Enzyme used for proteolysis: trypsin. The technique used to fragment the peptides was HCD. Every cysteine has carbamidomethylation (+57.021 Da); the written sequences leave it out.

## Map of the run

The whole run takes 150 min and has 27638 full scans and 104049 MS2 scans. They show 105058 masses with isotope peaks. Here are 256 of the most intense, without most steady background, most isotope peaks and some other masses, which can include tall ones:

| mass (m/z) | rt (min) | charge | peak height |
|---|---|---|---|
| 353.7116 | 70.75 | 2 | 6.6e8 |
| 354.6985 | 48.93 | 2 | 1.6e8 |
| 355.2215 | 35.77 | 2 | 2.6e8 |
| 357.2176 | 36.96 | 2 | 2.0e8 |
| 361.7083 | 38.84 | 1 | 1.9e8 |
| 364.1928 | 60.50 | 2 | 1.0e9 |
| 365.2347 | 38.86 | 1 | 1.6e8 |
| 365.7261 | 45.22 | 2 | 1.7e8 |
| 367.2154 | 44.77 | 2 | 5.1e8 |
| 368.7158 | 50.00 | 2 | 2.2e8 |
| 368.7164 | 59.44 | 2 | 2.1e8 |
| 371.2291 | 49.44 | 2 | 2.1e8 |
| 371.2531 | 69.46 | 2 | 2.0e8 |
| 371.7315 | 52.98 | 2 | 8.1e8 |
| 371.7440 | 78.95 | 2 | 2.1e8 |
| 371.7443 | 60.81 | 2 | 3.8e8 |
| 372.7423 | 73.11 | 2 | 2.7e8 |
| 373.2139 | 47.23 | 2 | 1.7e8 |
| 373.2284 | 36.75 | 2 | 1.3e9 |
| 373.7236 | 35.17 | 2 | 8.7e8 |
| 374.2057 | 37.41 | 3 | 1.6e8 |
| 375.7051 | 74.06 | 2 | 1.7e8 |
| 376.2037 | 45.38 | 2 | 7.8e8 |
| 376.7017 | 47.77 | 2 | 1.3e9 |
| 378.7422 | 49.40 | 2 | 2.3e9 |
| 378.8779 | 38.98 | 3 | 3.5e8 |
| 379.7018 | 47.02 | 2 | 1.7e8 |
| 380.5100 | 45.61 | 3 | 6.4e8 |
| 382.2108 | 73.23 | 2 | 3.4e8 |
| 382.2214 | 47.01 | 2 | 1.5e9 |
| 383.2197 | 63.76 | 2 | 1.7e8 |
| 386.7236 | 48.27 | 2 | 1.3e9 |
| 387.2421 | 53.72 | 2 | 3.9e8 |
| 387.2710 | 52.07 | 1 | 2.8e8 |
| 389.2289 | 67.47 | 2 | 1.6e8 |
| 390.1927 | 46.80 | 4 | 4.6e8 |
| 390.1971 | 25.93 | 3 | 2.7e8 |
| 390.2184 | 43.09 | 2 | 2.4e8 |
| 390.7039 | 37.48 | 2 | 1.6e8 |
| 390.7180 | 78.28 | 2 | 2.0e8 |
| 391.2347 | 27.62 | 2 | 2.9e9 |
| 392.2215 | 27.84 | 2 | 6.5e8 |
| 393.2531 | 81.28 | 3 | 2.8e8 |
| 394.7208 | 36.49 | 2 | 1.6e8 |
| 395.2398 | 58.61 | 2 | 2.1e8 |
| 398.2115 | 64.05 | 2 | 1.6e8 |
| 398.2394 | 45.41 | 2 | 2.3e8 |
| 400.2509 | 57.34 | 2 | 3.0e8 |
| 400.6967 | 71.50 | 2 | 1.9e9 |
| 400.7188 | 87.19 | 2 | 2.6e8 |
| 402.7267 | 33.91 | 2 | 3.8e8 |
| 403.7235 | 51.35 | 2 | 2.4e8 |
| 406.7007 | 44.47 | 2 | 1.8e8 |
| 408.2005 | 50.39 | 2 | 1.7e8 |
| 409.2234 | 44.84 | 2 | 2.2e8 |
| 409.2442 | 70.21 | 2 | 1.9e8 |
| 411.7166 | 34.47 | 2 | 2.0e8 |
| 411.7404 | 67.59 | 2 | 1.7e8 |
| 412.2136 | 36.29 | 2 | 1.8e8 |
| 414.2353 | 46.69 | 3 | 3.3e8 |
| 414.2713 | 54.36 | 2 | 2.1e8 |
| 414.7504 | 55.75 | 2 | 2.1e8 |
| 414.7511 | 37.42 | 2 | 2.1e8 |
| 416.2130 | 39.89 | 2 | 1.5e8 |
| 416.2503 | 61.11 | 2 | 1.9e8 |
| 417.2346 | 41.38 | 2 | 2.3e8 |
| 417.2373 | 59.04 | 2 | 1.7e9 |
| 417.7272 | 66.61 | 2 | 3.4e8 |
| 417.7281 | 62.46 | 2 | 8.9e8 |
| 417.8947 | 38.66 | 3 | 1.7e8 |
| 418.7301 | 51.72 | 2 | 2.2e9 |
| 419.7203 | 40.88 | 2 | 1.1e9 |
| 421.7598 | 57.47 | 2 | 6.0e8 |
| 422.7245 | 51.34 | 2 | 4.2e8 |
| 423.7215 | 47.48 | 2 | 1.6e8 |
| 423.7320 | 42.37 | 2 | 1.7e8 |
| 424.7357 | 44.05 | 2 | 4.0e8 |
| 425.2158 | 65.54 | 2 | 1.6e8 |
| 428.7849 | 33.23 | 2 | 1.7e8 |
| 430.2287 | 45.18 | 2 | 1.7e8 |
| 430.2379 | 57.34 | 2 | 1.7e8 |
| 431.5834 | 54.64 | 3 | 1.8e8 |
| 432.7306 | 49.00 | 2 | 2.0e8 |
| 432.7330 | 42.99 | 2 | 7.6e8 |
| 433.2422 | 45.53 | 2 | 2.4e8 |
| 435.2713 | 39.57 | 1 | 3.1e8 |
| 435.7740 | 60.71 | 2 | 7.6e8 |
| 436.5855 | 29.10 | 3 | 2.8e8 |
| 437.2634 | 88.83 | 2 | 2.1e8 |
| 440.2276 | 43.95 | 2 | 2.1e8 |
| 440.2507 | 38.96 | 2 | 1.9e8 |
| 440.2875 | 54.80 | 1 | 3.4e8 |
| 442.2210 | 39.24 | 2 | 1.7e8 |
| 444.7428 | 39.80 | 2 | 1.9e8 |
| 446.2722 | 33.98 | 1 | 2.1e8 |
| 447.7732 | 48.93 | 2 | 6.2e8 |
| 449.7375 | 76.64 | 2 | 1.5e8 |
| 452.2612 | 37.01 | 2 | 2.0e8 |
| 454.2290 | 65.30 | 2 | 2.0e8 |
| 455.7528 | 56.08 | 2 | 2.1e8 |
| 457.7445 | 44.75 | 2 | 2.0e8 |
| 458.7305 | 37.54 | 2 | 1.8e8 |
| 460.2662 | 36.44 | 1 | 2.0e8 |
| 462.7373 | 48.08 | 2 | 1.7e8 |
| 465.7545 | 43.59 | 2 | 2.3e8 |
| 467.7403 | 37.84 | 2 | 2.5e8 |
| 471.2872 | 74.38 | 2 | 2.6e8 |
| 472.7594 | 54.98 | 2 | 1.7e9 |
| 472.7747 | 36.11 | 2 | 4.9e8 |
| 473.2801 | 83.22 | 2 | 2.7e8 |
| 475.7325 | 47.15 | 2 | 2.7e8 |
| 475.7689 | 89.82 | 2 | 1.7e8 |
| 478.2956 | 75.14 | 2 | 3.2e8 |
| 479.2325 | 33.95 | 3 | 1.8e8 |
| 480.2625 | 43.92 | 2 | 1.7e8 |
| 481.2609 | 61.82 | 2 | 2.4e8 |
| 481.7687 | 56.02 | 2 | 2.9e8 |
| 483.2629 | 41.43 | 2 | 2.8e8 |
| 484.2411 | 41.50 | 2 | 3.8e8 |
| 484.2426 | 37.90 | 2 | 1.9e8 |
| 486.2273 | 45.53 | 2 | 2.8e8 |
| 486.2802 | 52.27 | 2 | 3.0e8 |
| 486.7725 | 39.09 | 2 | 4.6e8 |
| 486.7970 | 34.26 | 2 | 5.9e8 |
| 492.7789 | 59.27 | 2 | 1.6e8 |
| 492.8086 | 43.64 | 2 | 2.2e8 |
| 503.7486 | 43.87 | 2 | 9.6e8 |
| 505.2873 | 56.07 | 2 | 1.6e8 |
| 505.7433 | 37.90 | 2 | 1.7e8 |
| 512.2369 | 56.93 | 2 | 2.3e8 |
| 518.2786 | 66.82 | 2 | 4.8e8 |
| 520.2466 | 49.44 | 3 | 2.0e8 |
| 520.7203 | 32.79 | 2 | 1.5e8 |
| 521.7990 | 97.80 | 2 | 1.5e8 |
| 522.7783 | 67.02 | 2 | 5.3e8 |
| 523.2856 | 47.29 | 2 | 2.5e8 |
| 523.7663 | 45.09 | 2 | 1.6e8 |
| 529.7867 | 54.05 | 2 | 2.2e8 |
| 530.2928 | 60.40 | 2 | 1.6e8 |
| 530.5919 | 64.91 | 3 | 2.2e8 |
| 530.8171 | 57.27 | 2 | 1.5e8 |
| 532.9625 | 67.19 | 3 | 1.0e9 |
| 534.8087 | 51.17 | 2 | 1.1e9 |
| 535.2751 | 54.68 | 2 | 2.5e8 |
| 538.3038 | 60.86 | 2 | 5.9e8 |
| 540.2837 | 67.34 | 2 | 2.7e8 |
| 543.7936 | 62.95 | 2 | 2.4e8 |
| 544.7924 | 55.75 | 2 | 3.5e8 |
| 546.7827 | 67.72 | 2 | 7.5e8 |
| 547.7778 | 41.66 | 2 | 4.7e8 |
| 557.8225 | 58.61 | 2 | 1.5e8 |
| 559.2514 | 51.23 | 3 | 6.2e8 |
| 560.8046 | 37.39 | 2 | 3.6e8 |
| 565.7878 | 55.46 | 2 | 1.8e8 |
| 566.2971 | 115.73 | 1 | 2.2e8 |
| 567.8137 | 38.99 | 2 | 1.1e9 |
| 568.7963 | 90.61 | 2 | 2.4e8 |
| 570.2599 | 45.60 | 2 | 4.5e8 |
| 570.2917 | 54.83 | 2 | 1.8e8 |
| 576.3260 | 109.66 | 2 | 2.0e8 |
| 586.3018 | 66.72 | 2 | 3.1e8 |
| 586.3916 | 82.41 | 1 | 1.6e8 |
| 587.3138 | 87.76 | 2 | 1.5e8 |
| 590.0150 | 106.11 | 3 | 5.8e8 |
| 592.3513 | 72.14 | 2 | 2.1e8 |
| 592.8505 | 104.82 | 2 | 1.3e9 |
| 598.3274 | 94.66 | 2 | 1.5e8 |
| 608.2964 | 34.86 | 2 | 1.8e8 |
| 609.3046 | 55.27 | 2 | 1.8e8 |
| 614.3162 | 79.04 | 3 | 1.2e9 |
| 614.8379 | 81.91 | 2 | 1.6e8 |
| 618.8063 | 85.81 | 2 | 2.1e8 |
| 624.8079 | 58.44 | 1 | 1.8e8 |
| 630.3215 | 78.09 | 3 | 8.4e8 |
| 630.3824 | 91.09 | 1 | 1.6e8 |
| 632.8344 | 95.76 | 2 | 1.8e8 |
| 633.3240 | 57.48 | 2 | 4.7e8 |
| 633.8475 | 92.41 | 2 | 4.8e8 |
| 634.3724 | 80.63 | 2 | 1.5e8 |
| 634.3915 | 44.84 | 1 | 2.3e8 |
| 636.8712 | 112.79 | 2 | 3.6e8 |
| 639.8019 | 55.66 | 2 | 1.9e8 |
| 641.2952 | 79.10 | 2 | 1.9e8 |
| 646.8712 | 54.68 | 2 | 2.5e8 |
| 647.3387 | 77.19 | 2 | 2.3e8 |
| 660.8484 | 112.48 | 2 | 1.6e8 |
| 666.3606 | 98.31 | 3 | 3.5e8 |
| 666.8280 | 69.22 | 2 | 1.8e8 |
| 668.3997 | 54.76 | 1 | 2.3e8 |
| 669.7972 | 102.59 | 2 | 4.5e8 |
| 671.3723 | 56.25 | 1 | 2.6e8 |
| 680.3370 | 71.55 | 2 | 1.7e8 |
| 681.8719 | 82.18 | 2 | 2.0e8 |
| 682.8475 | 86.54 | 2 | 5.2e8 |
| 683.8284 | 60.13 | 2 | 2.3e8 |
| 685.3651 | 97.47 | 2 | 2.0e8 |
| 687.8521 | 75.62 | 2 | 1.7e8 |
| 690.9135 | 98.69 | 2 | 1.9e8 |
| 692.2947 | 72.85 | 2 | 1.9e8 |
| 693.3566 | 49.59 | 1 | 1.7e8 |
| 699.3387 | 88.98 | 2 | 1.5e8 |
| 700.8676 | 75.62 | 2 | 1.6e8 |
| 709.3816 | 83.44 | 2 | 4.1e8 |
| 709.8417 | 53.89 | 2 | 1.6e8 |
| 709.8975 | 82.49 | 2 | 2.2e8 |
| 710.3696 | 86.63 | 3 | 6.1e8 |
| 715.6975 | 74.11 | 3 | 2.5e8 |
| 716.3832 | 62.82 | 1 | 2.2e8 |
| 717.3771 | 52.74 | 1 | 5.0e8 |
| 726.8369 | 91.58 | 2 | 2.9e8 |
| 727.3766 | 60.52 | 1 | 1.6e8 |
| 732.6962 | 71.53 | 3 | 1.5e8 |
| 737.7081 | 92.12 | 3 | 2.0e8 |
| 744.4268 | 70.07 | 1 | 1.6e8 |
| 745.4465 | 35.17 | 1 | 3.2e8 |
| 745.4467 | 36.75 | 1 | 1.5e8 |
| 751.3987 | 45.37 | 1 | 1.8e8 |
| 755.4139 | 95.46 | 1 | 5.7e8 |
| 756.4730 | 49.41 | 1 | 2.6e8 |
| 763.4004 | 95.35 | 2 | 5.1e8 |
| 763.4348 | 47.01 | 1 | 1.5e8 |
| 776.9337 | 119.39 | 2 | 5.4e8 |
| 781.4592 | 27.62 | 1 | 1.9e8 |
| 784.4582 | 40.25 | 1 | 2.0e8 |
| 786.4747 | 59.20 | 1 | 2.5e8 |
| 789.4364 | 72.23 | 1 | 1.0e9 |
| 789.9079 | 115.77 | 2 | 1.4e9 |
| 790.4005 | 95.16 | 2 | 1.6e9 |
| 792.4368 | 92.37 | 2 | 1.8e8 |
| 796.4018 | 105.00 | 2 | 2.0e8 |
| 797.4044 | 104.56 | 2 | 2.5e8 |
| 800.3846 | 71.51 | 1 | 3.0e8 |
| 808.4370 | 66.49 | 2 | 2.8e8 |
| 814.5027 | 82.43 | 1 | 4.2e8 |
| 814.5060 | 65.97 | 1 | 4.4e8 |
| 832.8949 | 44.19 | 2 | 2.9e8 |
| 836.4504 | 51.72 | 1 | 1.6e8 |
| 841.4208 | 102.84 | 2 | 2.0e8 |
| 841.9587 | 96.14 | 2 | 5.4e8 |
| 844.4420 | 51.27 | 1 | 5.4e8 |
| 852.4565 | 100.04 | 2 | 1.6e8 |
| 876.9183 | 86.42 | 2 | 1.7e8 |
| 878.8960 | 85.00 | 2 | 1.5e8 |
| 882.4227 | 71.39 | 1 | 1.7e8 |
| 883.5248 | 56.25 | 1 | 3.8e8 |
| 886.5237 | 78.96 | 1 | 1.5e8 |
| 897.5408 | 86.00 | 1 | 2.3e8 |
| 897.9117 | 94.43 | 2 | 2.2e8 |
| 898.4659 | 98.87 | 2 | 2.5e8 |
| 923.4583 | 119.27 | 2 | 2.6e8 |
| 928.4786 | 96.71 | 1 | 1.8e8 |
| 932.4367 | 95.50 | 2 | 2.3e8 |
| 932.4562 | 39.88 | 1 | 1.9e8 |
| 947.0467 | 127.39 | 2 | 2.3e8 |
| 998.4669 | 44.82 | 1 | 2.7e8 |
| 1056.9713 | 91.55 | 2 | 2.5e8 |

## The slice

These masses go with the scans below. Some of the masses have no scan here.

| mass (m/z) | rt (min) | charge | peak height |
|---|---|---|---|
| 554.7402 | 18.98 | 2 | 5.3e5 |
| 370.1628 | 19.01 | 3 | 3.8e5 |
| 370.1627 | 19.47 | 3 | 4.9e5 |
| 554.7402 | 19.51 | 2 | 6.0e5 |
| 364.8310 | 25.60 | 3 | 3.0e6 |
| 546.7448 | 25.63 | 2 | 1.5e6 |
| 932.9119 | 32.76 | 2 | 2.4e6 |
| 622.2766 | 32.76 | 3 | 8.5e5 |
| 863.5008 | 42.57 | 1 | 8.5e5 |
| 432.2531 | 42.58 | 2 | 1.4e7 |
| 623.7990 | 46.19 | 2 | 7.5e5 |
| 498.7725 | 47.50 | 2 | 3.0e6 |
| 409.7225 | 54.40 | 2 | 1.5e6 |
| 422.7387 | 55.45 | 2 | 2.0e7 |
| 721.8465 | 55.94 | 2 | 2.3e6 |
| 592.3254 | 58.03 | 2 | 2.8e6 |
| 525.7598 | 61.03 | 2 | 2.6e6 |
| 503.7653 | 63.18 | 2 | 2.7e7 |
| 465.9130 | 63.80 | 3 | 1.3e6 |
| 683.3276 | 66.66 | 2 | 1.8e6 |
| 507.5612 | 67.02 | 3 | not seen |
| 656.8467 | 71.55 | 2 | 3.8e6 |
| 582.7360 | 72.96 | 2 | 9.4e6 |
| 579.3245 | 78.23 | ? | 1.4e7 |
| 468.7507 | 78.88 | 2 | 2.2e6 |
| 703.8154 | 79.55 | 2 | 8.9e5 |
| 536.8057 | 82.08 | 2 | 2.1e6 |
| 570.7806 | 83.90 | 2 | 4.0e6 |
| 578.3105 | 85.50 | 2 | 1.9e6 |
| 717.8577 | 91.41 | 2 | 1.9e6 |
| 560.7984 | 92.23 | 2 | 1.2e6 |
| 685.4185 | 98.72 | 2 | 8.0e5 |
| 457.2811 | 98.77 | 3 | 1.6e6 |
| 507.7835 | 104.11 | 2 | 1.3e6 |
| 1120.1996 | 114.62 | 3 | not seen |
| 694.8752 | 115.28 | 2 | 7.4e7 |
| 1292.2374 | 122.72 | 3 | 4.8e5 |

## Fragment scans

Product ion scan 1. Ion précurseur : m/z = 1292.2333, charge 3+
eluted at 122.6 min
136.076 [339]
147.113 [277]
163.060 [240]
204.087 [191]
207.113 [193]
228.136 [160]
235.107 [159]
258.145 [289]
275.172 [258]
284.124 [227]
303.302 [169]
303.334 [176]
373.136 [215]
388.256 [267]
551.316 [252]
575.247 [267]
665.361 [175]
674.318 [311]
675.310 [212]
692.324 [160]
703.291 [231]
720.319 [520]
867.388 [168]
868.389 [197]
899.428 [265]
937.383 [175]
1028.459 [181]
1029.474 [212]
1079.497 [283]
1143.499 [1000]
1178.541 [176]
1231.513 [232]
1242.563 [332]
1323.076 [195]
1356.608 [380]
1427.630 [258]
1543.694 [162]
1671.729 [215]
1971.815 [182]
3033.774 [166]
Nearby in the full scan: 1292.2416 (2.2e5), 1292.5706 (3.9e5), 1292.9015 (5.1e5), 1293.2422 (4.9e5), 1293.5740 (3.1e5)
Likeliest peptide: AYEENLFSYNPDAYQVEGIEDANVDEM[Oxidation]SNYLQK (confidence 0.99)
Matched peaks: Imm-Y (136.076), y1 (147.113), a2 (207.113), internal NL (228.136), b2 (235.107), y2-17 (258.145), y2 (275.172), internal PDA (284.124), internal EEN (373.136), y3 (388.256), y4 (551.316), internal PDAYQ (575.247), y5 (665.361), internal PDAYQV (674.318), a6 (692.324), b6-17 (703.291), b6 (720.319), b7 (867.388), y7 (899.428), b8-17 (937.383), y8 (1028.459), y9-64 (1079.497), y9 (1143.499), b10 (1231.513), y10 (1242.563), y11 (1356.608), y12 (1427.630), y14 (1671.729)

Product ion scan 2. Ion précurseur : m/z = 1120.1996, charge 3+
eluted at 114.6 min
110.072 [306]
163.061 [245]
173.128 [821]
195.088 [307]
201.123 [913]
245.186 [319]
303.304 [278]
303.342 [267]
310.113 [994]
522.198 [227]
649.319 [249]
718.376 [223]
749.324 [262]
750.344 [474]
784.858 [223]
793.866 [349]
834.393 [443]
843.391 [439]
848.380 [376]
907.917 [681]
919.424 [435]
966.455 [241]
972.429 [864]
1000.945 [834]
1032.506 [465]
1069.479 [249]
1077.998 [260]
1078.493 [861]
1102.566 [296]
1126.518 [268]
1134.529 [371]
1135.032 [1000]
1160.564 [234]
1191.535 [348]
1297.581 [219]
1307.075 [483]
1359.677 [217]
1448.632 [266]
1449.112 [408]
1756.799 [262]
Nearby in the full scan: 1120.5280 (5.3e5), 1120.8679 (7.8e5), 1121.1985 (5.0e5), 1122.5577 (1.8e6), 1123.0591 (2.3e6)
Likeliest peptide: HGDPDNIVALGAHSDSVEEGPGINDDGSGTISLL (confidence 0.99)
Matched peaks: Imm-H (110.072), internal IS-28 (173.128), b2 (195.088), internal IS (201.123), y2 (245.186), b3 (310.113), b5 (522.198), b13^2+ (649.319), b7 (749.324), b15^2+ (750.344), b16-18^2+ (784.858), b16^2+ (793.866), b17-18^2+ (834.393), b17^2+ (843.391), b8 (848.380), b18^2+ (907.917), b9 (919.424), b19^2+ (972.429), b20^2+ (1000.945), b10 (1032.506), b22-17^2+ (1069.479), b22^2+ (1077.998), y23-18^2+ (1126.518), b23^2+ (1134.529), b12 (1160.564), b24^2+ (1191.535), b26-18^2+ (1297.581), b30-18^2+ (1448.632), b30-17^2+ (1449.112)

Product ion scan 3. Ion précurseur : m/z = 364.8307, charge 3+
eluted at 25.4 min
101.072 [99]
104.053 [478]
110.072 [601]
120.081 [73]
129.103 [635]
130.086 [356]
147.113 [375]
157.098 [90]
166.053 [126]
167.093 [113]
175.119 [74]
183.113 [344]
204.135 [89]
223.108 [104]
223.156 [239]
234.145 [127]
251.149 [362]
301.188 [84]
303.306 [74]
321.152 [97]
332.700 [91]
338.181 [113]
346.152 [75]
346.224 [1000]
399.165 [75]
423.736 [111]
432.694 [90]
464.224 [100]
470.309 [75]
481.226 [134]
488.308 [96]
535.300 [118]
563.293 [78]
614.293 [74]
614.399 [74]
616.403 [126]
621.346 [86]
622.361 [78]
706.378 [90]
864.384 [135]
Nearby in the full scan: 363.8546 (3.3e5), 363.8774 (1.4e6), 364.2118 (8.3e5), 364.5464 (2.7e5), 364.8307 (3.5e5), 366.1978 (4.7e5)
Likeliest peptide: MPSYNHESK (confidence 0.99)
Matched peaks: Imm-M (104.053), Imm-H (110.072), y1-18 (129.103), y1-17 (130.086), y1 (147.113), y2 (234.145), y8^3+ (321.152), y7^2+ (432.694), y8^2+ (481.226), y5 (614.293), y7 (864.384)

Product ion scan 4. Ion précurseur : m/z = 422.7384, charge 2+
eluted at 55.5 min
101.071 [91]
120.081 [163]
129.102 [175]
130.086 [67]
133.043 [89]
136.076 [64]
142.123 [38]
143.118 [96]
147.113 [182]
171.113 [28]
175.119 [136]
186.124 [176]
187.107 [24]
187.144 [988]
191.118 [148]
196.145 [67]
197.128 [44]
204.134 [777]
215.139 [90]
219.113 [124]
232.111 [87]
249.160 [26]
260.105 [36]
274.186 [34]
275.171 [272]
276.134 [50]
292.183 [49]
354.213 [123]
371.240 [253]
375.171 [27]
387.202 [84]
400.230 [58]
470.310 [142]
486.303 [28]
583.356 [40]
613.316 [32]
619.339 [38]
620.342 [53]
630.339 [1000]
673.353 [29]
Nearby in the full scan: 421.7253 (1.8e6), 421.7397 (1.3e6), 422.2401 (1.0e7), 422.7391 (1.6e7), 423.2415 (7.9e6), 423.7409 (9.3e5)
Likeliest peptide: TICVPVR (confidence 0.99)
Matched peaks: Imm-C(cam) (133.043), y1 (175.119), a2 (187.144), b2-18 (197.128), b2 (215.139), internal CV-28 (232.111), internal CV (260.105), y2 (274.186), y3-17 (354.213), y3 (371.240), b3 (375.171), y4 (470.310), y5-17 (613.316), y5 (630.339)

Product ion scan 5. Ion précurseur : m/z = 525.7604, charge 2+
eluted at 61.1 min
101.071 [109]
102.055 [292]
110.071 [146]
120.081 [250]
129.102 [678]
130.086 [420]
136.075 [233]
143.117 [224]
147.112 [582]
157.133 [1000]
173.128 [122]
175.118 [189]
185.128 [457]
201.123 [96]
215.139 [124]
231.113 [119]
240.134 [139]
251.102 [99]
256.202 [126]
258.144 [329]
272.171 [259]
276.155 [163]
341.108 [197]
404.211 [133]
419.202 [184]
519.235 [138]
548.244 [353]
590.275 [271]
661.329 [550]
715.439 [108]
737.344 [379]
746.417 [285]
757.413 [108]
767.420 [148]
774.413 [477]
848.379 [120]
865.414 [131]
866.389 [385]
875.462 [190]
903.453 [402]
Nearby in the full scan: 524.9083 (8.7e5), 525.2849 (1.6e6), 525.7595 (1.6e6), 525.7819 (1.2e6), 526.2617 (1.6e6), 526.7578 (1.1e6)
Likeliest peptide: no confident match

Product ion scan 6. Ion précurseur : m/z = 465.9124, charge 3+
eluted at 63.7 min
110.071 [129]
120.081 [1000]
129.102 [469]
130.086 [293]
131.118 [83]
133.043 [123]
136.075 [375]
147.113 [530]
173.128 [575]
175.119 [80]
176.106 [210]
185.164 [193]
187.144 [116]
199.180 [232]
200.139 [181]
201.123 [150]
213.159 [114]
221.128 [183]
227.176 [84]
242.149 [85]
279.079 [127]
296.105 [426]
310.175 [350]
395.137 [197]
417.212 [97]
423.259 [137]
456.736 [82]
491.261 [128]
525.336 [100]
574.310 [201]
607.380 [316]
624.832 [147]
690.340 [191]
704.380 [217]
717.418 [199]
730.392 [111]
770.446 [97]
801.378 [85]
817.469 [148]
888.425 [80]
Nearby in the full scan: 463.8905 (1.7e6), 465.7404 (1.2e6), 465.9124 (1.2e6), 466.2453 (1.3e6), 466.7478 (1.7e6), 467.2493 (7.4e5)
Likeliest peptide: FTNLDRPEYLK (confidence 0.85)
Matched peaks: Imm-F (120.081), y1-18 (129.102), y1-17 (130.086), Imm-Y (136.075), y1 (147.113), a2 (221.128), y3 (423.259), y9^2+ (574.310), y10^2+ (624.832)

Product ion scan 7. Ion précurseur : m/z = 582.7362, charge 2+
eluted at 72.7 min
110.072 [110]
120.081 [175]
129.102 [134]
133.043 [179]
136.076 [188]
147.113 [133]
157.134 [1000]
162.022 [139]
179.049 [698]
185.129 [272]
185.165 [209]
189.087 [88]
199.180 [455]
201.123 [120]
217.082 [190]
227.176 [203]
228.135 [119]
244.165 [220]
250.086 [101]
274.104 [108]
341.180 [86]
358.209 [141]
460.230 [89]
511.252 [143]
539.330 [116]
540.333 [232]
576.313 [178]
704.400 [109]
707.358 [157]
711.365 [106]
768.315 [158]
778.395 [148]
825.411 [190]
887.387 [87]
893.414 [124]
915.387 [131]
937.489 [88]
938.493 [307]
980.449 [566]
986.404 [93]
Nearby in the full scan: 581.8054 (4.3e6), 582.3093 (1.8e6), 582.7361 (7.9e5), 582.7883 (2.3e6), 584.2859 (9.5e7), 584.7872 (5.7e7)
Likeliest peptide: DEGLHTDFAC (confidence 0.70)
Matched peaks: Imm-H (110.072), Imm-F (120.081), Imm-C(cam) (133.043), y1 (179.049), a2 (217.082), y2 (250.086), a3 (274.104), b7 (768.315), a8 (887.387), b8 (915.387)

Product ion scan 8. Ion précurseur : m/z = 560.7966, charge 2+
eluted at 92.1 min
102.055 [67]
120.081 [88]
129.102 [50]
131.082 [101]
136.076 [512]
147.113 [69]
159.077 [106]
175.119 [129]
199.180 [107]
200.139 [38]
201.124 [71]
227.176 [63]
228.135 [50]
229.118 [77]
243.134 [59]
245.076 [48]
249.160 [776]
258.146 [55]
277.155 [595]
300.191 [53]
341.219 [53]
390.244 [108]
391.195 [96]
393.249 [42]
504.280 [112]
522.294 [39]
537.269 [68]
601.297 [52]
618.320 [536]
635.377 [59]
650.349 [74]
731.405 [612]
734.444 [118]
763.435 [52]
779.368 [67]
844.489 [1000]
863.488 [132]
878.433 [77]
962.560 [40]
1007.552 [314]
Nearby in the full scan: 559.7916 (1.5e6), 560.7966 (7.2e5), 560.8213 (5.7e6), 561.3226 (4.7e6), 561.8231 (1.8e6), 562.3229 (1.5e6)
Likeliest peptide: EDILLFNEK (confidence 0.99)
Matched peaks: a1 (102.055), Imm-F (120.081), y1-18 (129.102), y1 (147.113), b2 (245.076), y2-18 (258.146), y4 (537.269), y5 (650.349), b6 (731.405), y6 (763.435)

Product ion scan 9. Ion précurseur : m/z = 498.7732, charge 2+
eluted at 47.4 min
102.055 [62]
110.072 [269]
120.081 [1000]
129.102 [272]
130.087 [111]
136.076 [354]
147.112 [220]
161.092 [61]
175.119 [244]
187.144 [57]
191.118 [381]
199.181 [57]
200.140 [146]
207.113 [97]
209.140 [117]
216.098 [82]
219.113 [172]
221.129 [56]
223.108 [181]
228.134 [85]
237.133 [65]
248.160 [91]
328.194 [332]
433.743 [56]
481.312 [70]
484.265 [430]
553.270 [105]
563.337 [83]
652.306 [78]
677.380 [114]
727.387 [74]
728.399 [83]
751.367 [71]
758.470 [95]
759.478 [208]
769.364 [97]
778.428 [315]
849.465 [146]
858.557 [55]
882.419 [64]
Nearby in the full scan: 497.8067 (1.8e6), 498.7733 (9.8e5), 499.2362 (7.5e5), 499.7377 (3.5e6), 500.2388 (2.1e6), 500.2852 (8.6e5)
Likeliest peptide: FATNTTLTK (confidence 0.99)
Matched peaks: Imm-F (120.081), y1-18 (129.102), y1-17 (130.087), y1 (147.112), a2 (191.118), b2 (219.113), y2 (248.160), y5 (563.337), y6 (677.380), y7 (778.428), y8 (849.465)

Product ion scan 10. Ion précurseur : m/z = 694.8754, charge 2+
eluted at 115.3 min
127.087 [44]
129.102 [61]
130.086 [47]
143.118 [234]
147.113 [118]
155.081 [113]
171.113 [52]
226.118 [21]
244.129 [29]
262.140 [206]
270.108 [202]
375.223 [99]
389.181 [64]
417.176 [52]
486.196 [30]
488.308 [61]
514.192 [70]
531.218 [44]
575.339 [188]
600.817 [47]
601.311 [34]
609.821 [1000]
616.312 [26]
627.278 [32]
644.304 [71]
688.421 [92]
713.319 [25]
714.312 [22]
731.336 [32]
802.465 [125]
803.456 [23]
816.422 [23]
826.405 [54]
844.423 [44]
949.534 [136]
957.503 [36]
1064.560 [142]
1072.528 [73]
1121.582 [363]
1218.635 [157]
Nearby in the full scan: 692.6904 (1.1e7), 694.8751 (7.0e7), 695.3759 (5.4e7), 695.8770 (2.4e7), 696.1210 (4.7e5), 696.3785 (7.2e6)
Likeliest peptide: GLPGDFNLSLLDK (confidence 0.99)
Matched peaks: internal PG-28 (127.087), y1-18 (129.102), y1-17 (130.086), a2 (143.118), y1 (147.113), internal PG (155.081), b2 (171.113), y2-18 (244.129), y2 (262.140), internal PGD (270.108), y3 (375.223), internal PGDF (417.176), y4 (488.308), internal PGDFN (531.218), y5 (575.339), y11-18^2+ (600.817), y11-17^2+ (601.311), y11^2+ (609.821), internal PGDFNL (644.304), y6 (688.421), y7 (802.465), y8 (949.534), y9 (1064.560), y10 (1121.582), y11 (1218.635)

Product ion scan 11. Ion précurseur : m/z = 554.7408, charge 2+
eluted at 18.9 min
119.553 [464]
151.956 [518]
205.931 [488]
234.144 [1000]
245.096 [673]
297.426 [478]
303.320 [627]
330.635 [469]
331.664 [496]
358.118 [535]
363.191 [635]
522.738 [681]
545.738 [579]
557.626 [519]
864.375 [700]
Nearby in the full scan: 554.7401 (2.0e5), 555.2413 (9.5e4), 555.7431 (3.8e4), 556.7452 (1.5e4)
Likeliest peptide: M[Oxidation]PSYNHESK (confidence 0.90)
Matched peaks: y2 (234.144), b2 (245.096), y3 (363.191), precursor-64^2+ (522.738), precursor-18^2+ (545.738), y7 (864.375)

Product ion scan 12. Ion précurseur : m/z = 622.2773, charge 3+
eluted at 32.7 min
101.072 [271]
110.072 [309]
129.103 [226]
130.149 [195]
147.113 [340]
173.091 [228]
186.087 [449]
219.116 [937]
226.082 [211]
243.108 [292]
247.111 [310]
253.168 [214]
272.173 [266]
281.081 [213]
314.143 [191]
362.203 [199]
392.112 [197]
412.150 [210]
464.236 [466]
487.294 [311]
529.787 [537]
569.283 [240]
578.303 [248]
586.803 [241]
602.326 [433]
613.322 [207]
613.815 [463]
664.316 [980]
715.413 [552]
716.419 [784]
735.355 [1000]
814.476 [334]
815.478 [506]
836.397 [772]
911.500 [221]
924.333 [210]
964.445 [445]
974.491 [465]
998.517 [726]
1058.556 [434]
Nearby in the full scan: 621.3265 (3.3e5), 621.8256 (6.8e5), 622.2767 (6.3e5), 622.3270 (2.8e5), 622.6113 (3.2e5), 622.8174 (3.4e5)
Likeliest peptide: ANQNEENTGATAAETSEK (confidence 0.90)
Matched peaks: Imm-Q (101.072), y1-18 (129.103), y1 (147.113), y3-18^2+ (173.091), b2 (186.087), b3 (314.143), y4 (464.236), y6 (664.316), y7 (735.355), y8 (836.397), y10 (964.445)

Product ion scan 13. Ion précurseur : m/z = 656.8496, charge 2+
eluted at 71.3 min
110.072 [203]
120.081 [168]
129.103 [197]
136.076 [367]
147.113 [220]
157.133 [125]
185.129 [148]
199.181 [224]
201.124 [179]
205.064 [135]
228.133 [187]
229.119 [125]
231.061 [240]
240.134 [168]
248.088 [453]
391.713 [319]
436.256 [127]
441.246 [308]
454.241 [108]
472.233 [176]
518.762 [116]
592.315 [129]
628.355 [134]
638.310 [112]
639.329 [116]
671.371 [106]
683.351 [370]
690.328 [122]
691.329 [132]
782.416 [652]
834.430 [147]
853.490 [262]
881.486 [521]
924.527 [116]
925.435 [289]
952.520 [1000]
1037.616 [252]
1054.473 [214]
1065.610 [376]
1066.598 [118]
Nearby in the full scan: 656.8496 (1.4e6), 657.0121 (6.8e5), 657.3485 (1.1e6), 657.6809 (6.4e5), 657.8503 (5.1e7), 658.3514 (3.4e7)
Likeliest peptide: LHEVYGPEVAAK (confidence 0.55)
Matched peaks: Imm-H (110.072), y1-18 (129.103), Imm-Y (136.076), y1 (147.113), y2-17 (201.124), y7 (671.371), y8 (834.430), b8 (925.435)

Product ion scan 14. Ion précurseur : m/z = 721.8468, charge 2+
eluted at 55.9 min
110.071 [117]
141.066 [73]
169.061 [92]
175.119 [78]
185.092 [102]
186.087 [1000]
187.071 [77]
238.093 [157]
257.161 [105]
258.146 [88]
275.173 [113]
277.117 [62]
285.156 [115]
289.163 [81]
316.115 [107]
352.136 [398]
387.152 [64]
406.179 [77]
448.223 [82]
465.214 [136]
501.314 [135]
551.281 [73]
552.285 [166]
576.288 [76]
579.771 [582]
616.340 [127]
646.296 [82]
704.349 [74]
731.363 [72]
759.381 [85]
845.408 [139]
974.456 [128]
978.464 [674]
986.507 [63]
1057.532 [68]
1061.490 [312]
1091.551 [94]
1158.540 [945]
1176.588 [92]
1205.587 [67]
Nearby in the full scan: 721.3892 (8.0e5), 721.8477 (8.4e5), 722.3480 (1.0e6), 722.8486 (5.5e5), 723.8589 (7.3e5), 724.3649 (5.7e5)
Likeliest peptide: ANVPSENDDLVNR (confidence 0.99)
Matched peaks: b2-17 (169.061), y1 (175.119), internal PS (185.092), b2 (186.087), a3 (257.161), b3 (285.156), y2 (289.163), y4 (501.314), y10^2+ (579.771), y5 (616.340), y6 (731.363), y7 (845.408), y8 (974.456), y9 (1061.490), y10 (1158.540)

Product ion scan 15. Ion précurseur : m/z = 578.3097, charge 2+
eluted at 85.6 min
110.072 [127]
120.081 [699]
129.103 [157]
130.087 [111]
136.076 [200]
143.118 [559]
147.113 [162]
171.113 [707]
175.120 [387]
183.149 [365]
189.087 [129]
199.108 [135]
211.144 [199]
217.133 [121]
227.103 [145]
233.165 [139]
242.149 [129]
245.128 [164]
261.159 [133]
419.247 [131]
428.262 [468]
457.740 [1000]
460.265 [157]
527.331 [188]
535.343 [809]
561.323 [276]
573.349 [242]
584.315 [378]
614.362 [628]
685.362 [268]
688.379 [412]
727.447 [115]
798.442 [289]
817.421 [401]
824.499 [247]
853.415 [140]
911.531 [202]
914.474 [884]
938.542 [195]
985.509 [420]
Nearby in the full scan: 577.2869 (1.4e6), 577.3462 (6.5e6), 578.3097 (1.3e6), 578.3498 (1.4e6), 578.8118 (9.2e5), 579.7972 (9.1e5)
Likeliest peptide: AVAPEDIWVR (confidence 0.99)
Matched peaks: a2 (143.118), b2 (171.113), y1 (175.120), internal PE-28 (199.108), internal PE (227.103), b3 (242.149), y7^2+ (457.740), y3 (460.265), y4 (573.349), y5 (688.379), y6 (817.421), y7 (914.474), y8 (985.509)

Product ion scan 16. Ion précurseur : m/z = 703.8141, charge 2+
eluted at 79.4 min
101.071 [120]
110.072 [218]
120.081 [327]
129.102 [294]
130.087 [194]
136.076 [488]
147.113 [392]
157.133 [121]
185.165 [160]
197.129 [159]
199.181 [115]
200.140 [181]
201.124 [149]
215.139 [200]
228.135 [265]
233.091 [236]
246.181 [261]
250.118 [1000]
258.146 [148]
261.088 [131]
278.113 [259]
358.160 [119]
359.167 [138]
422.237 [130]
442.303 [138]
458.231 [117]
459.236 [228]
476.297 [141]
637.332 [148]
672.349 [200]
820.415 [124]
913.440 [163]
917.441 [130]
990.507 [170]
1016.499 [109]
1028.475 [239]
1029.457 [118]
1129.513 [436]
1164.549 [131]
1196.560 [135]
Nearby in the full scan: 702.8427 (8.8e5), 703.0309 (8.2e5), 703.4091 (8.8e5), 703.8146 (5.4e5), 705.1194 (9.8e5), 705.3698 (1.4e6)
Likeliest peptide: NYTDFENTFQK (confidence 0.99)
Matched peaks: Imm-Q (101.071), Imm-F (120.081), y1-18 (129.102), y1-17 (130.087), Imm-Y (136.076), y1 (147.113), a2 (250.118), y2-17 (258.146), b2-17 (261.088), b2 (278.113), y3 (422.237), y5 (637.332), y7 (913.440), y8 (1028.475), y9 (1129.513)

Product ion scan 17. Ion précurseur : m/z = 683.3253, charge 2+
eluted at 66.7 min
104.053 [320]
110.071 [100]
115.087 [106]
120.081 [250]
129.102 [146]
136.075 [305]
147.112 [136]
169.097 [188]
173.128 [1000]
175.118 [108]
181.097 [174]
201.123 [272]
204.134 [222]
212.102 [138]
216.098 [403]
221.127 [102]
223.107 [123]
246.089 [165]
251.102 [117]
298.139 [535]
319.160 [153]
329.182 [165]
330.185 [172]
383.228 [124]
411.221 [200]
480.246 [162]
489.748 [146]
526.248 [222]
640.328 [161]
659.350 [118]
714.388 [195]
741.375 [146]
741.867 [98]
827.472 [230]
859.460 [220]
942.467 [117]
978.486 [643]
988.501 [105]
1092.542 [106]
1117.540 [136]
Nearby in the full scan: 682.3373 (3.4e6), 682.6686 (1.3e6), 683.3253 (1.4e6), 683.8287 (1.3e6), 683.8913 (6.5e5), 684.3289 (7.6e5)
Likeliest peptide: AAMNPSNTVFDAK (confidence 0.80)
Matched peaks: Imm-M (104.053), a2 (115.087), Imm-F (120.081), y1-18 (129.102), y1 (147.112), y2-17 (201.123), y4 (480.246), y9^2+ (489.748), y9 (978.486), y10 (1092.542)

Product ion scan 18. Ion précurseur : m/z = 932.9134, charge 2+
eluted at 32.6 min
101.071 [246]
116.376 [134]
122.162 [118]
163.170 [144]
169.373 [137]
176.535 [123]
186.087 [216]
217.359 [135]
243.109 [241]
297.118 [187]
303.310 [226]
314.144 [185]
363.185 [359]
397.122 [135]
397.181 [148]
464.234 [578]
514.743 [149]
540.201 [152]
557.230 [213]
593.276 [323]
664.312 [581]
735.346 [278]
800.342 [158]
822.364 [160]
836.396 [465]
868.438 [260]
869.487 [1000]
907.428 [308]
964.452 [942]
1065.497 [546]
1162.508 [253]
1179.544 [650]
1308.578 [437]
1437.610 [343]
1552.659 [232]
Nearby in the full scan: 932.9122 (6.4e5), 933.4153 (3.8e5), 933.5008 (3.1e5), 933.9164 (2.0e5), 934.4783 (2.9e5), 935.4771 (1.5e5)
Same neutral mass as scan 12, in a different charge state and at about the same time. The peaks in common include that scan's b2, b3, y4, y6, y7, y8 and y10.
Likeliest peptide: ANQNEENTGATAAETSEK (confidence 0.99)
Matched peaks: Imm-Q (101.071), b2 (186.087), internal NQ (243.109), b3-17 (297.118), b3 (314.144), y3 (363.185), y4 (464.234), b5-17 (540.201), b5 (557.230), y5 (593.276), y6 (664.312), y7 (735.346), y8 (836.396), y9 (907.428), y10 (964.452), y11 (1065.497), y12-17 (1162.508), y12 (1179.544), y13 (1308.578), y14 (1437.610)

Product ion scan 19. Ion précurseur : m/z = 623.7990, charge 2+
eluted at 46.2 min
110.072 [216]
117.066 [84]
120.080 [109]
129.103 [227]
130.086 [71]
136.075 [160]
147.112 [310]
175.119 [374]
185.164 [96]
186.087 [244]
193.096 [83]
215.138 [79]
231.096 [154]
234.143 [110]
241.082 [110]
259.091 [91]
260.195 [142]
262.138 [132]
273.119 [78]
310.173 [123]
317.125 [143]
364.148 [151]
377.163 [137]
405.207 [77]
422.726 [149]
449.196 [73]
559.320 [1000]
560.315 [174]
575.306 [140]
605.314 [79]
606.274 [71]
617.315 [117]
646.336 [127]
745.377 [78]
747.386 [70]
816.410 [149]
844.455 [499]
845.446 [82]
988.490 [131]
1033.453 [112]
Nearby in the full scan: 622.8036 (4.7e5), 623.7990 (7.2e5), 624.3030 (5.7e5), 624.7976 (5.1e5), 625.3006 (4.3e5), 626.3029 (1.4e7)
Likeliest peptide: EEGSPTAGITER (confidence 0.99)
Matched peaks: y1 (175.119), a2 (231.096), b2-18 (241.082), b2 (259.091), y3 (405.207), y8^2+ (422.726), y5 (575.306), y6 (646.336), y7 (747.386), y8 (844.455), y10 (988.490)

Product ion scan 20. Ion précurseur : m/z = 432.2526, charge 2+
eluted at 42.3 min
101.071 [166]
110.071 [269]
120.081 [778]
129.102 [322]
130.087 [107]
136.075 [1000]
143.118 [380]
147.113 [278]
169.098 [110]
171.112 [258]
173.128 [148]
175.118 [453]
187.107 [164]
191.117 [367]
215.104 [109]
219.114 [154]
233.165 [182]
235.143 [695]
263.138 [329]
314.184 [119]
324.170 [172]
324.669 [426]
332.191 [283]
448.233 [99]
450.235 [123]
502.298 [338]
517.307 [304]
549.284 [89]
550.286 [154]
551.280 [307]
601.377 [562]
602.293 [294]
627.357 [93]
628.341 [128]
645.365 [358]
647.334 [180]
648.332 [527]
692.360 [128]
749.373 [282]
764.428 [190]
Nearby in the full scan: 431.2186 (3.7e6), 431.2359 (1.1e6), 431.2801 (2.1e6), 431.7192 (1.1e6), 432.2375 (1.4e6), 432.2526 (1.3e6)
Likeliest peptide: VYVAVGQK (confidence 0.98)
Matched peaks: Imm-Q (101.071), y1-18 (129.102), y1-17 (130.087), Imm-Y (136.075), y1 (147.113), a2 (235.143), b2 (263.138), y3-18 (314.184), y3 (332.191), y5 (502.298), y7 (764.428)

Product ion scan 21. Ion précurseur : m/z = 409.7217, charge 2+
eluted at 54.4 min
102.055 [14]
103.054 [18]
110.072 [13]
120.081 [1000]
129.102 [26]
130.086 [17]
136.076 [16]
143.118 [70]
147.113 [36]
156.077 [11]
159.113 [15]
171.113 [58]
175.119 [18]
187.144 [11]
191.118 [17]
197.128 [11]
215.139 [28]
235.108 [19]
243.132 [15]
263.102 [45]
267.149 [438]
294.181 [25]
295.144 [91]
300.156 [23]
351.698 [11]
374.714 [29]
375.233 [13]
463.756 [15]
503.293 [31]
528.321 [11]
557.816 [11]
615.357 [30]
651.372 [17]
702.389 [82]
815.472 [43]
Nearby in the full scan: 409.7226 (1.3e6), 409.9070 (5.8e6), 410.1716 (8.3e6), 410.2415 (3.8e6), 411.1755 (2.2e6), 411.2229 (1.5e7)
Likeliest peptide: [Acetyl]-SSVQLSR (confidence 0.80) / TLDNISR (confidence 0.10)
Matched peaks for the first candidate: a1 (102.055), y1 (175.119), y3 (375.233), y4 (503.293)

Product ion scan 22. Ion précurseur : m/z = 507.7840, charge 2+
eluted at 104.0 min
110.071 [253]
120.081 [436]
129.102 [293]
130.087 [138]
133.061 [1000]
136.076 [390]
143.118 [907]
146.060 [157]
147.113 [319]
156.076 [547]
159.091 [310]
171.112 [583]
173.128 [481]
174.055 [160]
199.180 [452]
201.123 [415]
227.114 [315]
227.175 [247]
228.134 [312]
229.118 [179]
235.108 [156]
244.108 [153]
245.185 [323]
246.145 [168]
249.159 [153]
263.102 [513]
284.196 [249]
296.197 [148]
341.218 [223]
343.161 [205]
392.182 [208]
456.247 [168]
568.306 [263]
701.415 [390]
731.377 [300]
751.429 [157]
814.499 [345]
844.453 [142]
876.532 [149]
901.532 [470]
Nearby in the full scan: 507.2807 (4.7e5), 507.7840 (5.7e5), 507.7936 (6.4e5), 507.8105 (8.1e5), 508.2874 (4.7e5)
Likeliest peptide: AVLYDLLAH (confidence 0.99)
Matched peaks: Imm-H (110.071), Imm-Y (136.076), a2 (143.118), y1 (156.076), b2 (171.112), y2 (227.114), b3 (284.196), internal LYD (392.182), y5 (568.306), y6 (731.377), y7 (844.453)

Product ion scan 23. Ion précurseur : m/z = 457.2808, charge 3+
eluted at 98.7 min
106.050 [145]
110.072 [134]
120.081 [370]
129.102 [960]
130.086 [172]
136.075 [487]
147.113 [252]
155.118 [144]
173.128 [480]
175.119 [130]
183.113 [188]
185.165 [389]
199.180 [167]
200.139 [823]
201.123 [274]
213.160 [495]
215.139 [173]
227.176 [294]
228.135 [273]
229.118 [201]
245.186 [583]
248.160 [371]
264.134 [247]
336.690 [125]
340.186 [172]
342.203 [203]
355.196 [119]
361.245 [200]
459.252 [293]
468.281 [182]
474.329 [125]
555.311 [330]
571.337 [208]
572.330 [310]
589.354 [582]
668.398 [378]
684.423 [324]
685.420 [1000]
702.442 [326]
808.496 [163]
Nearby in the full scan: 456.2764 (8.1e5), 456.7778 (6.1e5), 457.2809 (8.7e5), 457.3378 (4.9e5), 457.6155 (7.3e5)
Likeliest peptide: SIKPEIIDLLTK (confidence 0.99)
Matched peaks: y1-18 (129.102), y1-17 (130.086), y1 (147.113), a2 (173.128), b2-18 (183.113), internal II-28 (199.180), b2 (201.123), internal LT (215.139), internal II (227.176), internal ID (229.118), y2 (248.160), internal PEI (340.186), internal IID (342.203), internal KPE (355.196), y3 (361.245), internal IKPE (468.281), y4 (474.329), b5 (555.311), y5-17 (572.330), y5 (589.354), b6 (668.398), y6-18 (684.423), y6-17 (685.420), y6 (702.442)

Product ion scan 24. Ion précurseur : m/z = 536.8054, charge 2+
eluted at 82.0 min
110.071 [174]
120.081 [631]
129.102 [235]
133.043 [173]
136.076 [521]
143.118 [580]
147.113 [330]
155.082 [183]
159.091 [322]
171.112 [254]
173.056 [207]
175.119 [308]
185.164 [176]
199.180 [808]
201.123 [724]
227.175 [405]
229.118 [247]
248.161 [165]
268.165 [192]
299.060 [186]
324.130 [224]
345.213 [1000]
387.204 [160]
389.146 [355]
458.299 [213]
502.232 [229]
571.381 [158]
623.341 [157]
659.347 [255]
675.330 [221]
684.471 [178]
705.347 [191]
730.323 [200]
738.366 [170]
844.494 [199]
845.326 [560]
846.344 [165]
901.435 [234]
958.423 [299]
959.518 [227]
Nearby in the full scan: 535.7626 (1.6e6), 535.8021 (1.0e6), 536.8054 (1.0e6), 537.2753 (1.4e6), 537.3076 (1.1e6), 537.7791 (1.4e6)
Likeliest peptide: IDCLIIPTK (confidence 0.99)
Matched peaks: y1-18 (129.102), Imm-C(cam) (133.043), y1 (147.113), a2 (201.123), b2 (229.118), y2 (248.161), y3 (345.213), internal CLI (387.204), b3 (389.146), y4 (458.299), b4 (502.232), y5 (571.381), y6 (684.471), y7 (844.494), y8 (959.518)

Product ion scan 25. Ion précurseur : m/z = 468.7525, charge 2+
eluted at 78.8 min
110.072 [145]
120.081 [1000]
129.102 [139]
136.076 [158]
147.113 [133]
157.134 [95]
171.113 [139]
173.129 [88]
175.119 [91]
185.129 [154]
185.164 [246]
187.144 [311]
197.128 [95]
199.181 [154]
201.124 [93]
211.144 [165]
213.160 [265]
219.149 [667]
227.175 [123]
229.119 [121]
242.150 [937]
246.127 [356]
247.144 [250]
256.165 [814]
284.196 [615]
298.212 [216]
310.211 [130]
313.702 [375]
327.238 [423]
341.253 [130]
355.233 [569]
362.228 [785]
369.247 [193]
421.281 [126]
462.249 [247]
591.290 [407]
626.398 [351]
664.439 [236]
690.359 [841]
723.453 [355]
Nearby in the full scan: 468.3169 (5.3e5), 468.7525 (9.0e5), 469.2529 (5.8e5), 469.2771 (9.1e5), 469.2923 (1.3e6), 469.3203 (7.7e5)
Likeliest peptide: FVVEVMGR (confidence 0.98)
Matched peaks: Imm-F (120.081), y1 (175.119), a2 (219.149), b2 (247.144), y4 (462.249), y5 (591.290), y6 (690.359)

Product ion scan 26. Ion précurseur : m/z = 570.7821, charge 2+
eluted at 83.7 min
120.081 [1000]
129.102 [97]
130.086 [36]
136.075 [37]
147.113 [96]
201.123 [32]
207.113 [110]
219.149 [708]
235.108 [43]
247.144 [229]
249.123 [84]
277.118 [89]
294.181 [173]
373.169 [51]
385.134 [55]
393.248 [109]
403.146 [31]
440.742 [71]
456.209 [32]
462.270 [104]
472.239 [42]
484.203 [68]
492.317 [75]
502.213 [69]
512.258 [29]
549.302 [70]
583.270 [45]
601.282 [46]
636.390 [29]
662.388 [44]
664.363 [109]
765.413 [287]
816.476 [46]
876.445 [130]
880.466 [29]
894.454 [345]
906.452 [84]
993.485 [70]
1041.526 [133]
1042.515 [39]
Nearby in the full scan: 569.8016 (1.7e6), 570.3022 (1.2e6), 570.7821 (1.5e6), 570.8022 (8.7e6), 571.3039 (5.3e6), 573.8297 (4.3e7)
Likeliest peptide: FSDELSPFAK (confidence 0.99)
Matched peaks: Imm-F (120.081), y1-18 (129.102), y1-17 (130.086), y1 (147.113), y2-17 (201.123), a2 (207.113), b2 (235.108), y4 (462.270), y5 (549.302), y6 (662.388), y8 (906.452), y9 (993.485)

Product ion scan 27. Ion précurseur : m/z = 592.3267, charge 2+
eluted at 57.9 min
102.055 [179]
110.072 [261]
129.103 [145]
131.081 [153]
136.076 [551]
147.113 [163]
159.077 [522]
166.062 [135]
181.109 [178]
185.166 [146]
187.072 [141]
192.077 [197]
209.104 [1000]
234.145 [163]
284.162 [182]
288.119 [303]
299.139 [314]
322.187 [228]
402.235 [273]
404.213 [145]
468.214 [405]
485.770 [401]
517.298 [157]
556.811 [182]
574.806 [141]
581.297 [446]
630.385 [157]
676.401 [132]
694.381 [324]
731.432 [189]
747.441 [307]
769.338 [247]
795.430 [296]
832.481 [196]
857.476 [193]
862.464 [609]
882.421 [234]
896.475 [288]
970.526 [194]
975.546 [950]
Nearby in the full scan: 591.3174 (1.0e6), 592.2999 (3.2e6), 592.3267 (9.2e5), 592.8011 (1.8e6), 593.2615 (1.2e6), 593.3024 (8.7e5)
Likeliest peptide: not identified

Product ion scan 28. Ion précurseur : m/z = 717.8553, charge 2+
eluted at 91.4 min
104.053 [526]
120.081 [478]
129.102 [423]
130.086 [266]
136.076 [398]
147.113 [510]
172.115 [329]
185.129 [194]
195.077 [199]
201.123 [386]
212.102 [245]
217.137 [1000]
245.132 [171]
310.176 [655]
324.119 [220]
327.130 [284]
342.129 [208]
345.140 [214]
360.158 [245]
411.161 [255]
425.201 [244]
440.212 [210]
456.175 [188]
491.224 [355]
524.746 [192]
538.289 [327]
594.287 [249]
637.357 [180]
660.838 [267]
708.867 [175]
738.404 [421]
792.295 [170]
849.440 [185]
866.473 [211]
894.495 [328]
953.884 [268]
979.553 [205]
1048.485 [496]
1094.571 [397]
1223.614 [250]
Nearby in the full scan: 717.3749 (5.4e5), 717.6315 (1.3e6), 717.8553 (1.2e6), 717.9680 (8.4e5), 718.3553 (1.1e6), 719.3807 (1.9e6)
Likeliest peptide: NPEDLQTVLDYK (confidence 0.99)
Matched peaks: y1-18 (129.102), y1-17 (130.086), Imm-Y (136.076), y1 (147.113), b2-17 (195.077), internal TV (201.123), b2 (212.102), y2 (310.176), b3-17 (324.119), internal PED (342.129), y3 (425.201), b4 (456.175), y4 (538.289), y5 (637.357), y11^2+ (660.838), y6 (738.404), y7-17 (849.440), y7 (866.473), y8 (979.553), y9 (1094.571), y10 (1223.614)

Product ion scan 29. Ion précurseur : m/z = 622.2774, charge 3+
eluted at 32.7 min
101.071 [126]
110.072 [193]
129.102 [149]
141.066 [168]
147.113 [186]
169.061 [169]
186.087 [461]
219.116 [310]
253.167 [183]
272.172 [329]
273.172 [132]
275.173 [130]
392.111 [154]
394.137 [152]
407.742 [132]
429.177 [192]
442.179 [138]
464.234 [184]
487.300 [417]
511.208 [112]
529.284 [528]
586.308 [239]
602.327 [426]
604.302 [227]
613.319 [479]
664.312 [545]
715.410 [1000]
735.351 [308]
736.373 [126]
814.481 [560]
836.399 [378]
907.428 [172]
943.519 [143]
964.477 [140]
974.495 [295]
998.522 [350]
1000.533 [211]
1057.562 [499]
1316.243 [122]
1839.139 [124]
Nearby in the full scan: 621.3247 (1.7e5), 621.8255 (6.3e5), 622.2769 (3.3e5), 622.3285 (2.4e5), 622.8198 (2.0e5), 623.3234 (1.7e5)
The same precursor as scan 12 and at about the same time. The peaks in common include that scan's b2, y1, y4, y6, y7 and y8.
Likeliest peptide: ANQNEENTGATAAETSEK (confidence 0.90)
Matched peaks: Imm-Q (101.071), y1-18 (129.102), y1 (147.113), b2-17 (169.061), b2 (186.087), y4 (464.234), y6 (664.312), y7 (735.351), y8 (836.399), y9 (907.428)

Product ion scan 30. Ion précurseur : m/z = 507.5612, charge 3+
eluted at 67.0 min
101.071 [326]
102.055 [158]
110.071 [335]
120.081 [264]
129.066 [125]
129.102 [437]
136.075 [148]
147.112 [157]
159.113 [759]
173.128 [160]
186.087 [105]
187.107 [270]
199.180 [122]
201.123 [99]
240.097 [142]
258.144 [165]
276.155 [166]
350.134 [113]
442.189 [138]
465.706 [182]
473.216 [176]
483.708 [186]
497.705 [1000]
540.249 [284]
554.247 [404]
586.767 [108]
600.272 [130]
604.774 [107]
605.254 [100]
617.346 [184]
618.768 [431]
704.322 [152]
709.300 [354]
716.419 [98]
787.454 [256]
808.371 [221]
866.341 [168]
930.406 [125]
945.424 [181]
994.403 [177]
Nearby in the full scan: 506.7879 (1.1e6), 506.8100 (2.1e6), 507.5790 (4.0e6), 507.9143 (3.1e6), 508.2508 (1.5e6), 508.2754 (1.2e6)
Likeliest peptide: EGQVLCCELCPR (confidence 0.40) / EEEEEENKLEDK (confidence 0.10)
Matched peaks for the first candidate: Imm-Q (101.071), a1 (102.055), y7^2+ (497.705), y8^2+ (554.247), y7 (994.403)

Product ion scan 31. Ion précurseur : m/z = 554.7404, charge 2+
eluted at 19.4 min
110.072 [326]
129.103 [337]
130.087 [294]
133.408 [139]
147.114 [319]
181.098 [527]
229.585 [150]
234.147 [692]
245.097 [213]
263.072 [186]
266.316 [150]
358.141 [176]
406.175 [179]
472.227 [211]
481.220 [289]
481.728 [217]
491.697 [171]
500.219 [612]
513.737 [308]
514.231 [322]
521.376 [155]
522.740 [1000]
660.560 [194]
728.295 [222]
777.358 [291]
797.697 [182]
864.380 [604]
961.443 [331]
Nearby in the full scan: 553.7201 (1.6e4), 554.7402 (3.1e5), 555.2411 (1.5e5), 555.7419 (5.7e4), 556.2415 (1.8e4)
The same precursor as scan 11. Recurring here: that scan's b2, y2 and y7.
Likeliest peptide: M[Oxidation]PSYNHESK (confidence 0.99)
Matched peaks: Imm-H (110.072), y1-18 (129.103), y1-17 (130.087), y1 (147.114), b2-64 (181.098), y2 (234.147), b2 (245.097), y8^2+ (481.220), precursor-64^2+ (522.740), y6 (777.358), y7 (864.380), y8 (961.443)

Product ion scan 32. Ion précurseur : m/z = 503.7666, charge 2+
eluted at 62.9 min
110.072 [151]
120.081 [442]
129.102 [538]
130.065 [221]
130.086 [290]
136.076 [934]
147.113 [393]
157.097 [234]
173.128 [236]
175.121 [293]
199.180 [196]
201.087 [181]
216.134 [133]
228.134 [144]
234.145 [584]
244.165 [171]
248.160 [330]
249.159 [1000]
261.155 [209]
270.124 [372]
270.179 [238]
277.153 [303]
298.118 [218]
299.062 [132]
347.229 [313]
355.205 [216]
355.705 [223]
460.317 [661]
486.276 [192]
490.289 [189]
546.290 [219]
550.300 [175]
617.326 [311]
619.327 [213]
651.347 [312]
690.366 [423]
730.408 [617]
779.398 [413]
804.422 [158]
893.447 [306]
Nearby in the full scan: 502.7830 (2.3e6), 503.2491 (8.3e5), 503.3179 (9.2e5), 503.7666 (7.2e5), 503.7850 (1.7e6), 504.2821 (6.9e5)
Likeliest peptide: TTSIAEAWK (confidence 0.50) / GAVAM[Oxidation]AETLK (confidence 0.15)
Matched peaks for the first candidate: y1-18 (129.102), y1-17 (130.086), y1 (147.113), y7 (804.422)

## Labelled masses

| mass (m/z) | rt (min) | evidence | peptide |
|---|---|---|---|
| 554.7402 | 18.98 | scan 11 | M[Oxidation]PSYNHESK |
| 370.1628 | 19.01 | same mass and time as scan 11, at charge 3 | M[Oxidation]PSYNHESK |
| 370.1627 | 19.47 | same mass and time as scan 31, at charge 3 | M[Oxidation]PSYNHESK |
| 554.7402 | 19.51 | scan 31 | M[Oxidation]PSYNHESK |
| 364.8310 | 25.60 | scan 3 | MPSYNHESK |
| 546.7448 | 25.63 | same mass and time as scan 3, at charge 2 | MPSYNHESK |
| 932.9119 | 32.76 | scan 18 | ANQNEENTGATAAETSEK |
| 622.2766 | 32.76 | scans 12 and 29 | ANQNEENTGATAAETSEK |
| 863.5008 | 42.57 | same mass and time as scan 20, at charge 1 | VYVAVGQK |
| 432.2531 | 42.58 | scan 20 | VYVAVGQK |
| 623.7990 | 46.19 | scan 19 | EEGSPTAGITER |
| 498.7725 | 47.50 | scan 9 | FATNTTLTK |
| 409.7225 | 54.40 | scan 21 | [Acetyl]-SSVQLSR (uncertain) |
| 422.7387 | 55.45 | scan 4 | TICVPVR |
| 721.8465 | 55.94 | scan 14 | ANVPSENDDLVNR |
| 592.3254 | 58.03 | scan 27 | not assigned |
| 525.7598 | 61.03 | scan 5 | not assigned |
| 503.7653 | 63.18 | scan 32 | TTSIAEAWK (uncertain) |
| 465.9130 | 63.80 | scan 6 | FTNLDRPEYLK |
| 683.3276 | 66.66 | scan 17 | AAMNPSNTVFDAK (uncertain) |
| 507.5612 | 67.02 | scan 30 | EGQVLCCELCPR (only a guess) |
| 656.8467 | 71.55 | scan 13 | LHEVYGPEVAAK (uncertain) |
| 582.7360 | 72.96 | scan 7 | DEGLHTDFAC (uncertain) |
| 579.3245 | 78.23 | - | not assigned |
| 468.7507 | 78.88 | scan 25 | FVVEVMGR |
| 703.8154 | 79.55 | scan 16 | NYTDFENTFQK |
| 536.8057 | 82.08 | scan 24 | IDCLIIPTK |
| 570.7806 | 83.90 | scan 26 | FSDELSPFAK |
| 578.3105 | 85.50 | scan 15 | AVAPEDIWVR |
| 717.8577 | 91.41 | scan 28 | NPEDLQTVLDYK |
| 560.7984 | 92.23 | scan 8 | EDILLFNEK |
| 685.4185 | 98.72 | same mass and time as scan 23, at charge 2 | SIKPEIIDLLTK |
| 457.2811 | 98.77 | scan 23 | SIKPEIIDLLTK |
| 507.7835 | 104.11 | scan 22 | AVLYDLLAH |
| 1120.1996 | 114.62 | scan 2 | HGDPDNIVALGAHSDSVEEGPGINDDGSGTISLL |
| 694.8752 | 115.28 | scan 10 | GLPGDFNLSLLDK |
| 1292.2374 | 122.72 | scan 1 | AYEENLFSYNPDAYQVEGIEDANVDEM[Oxidation]SNYLQK |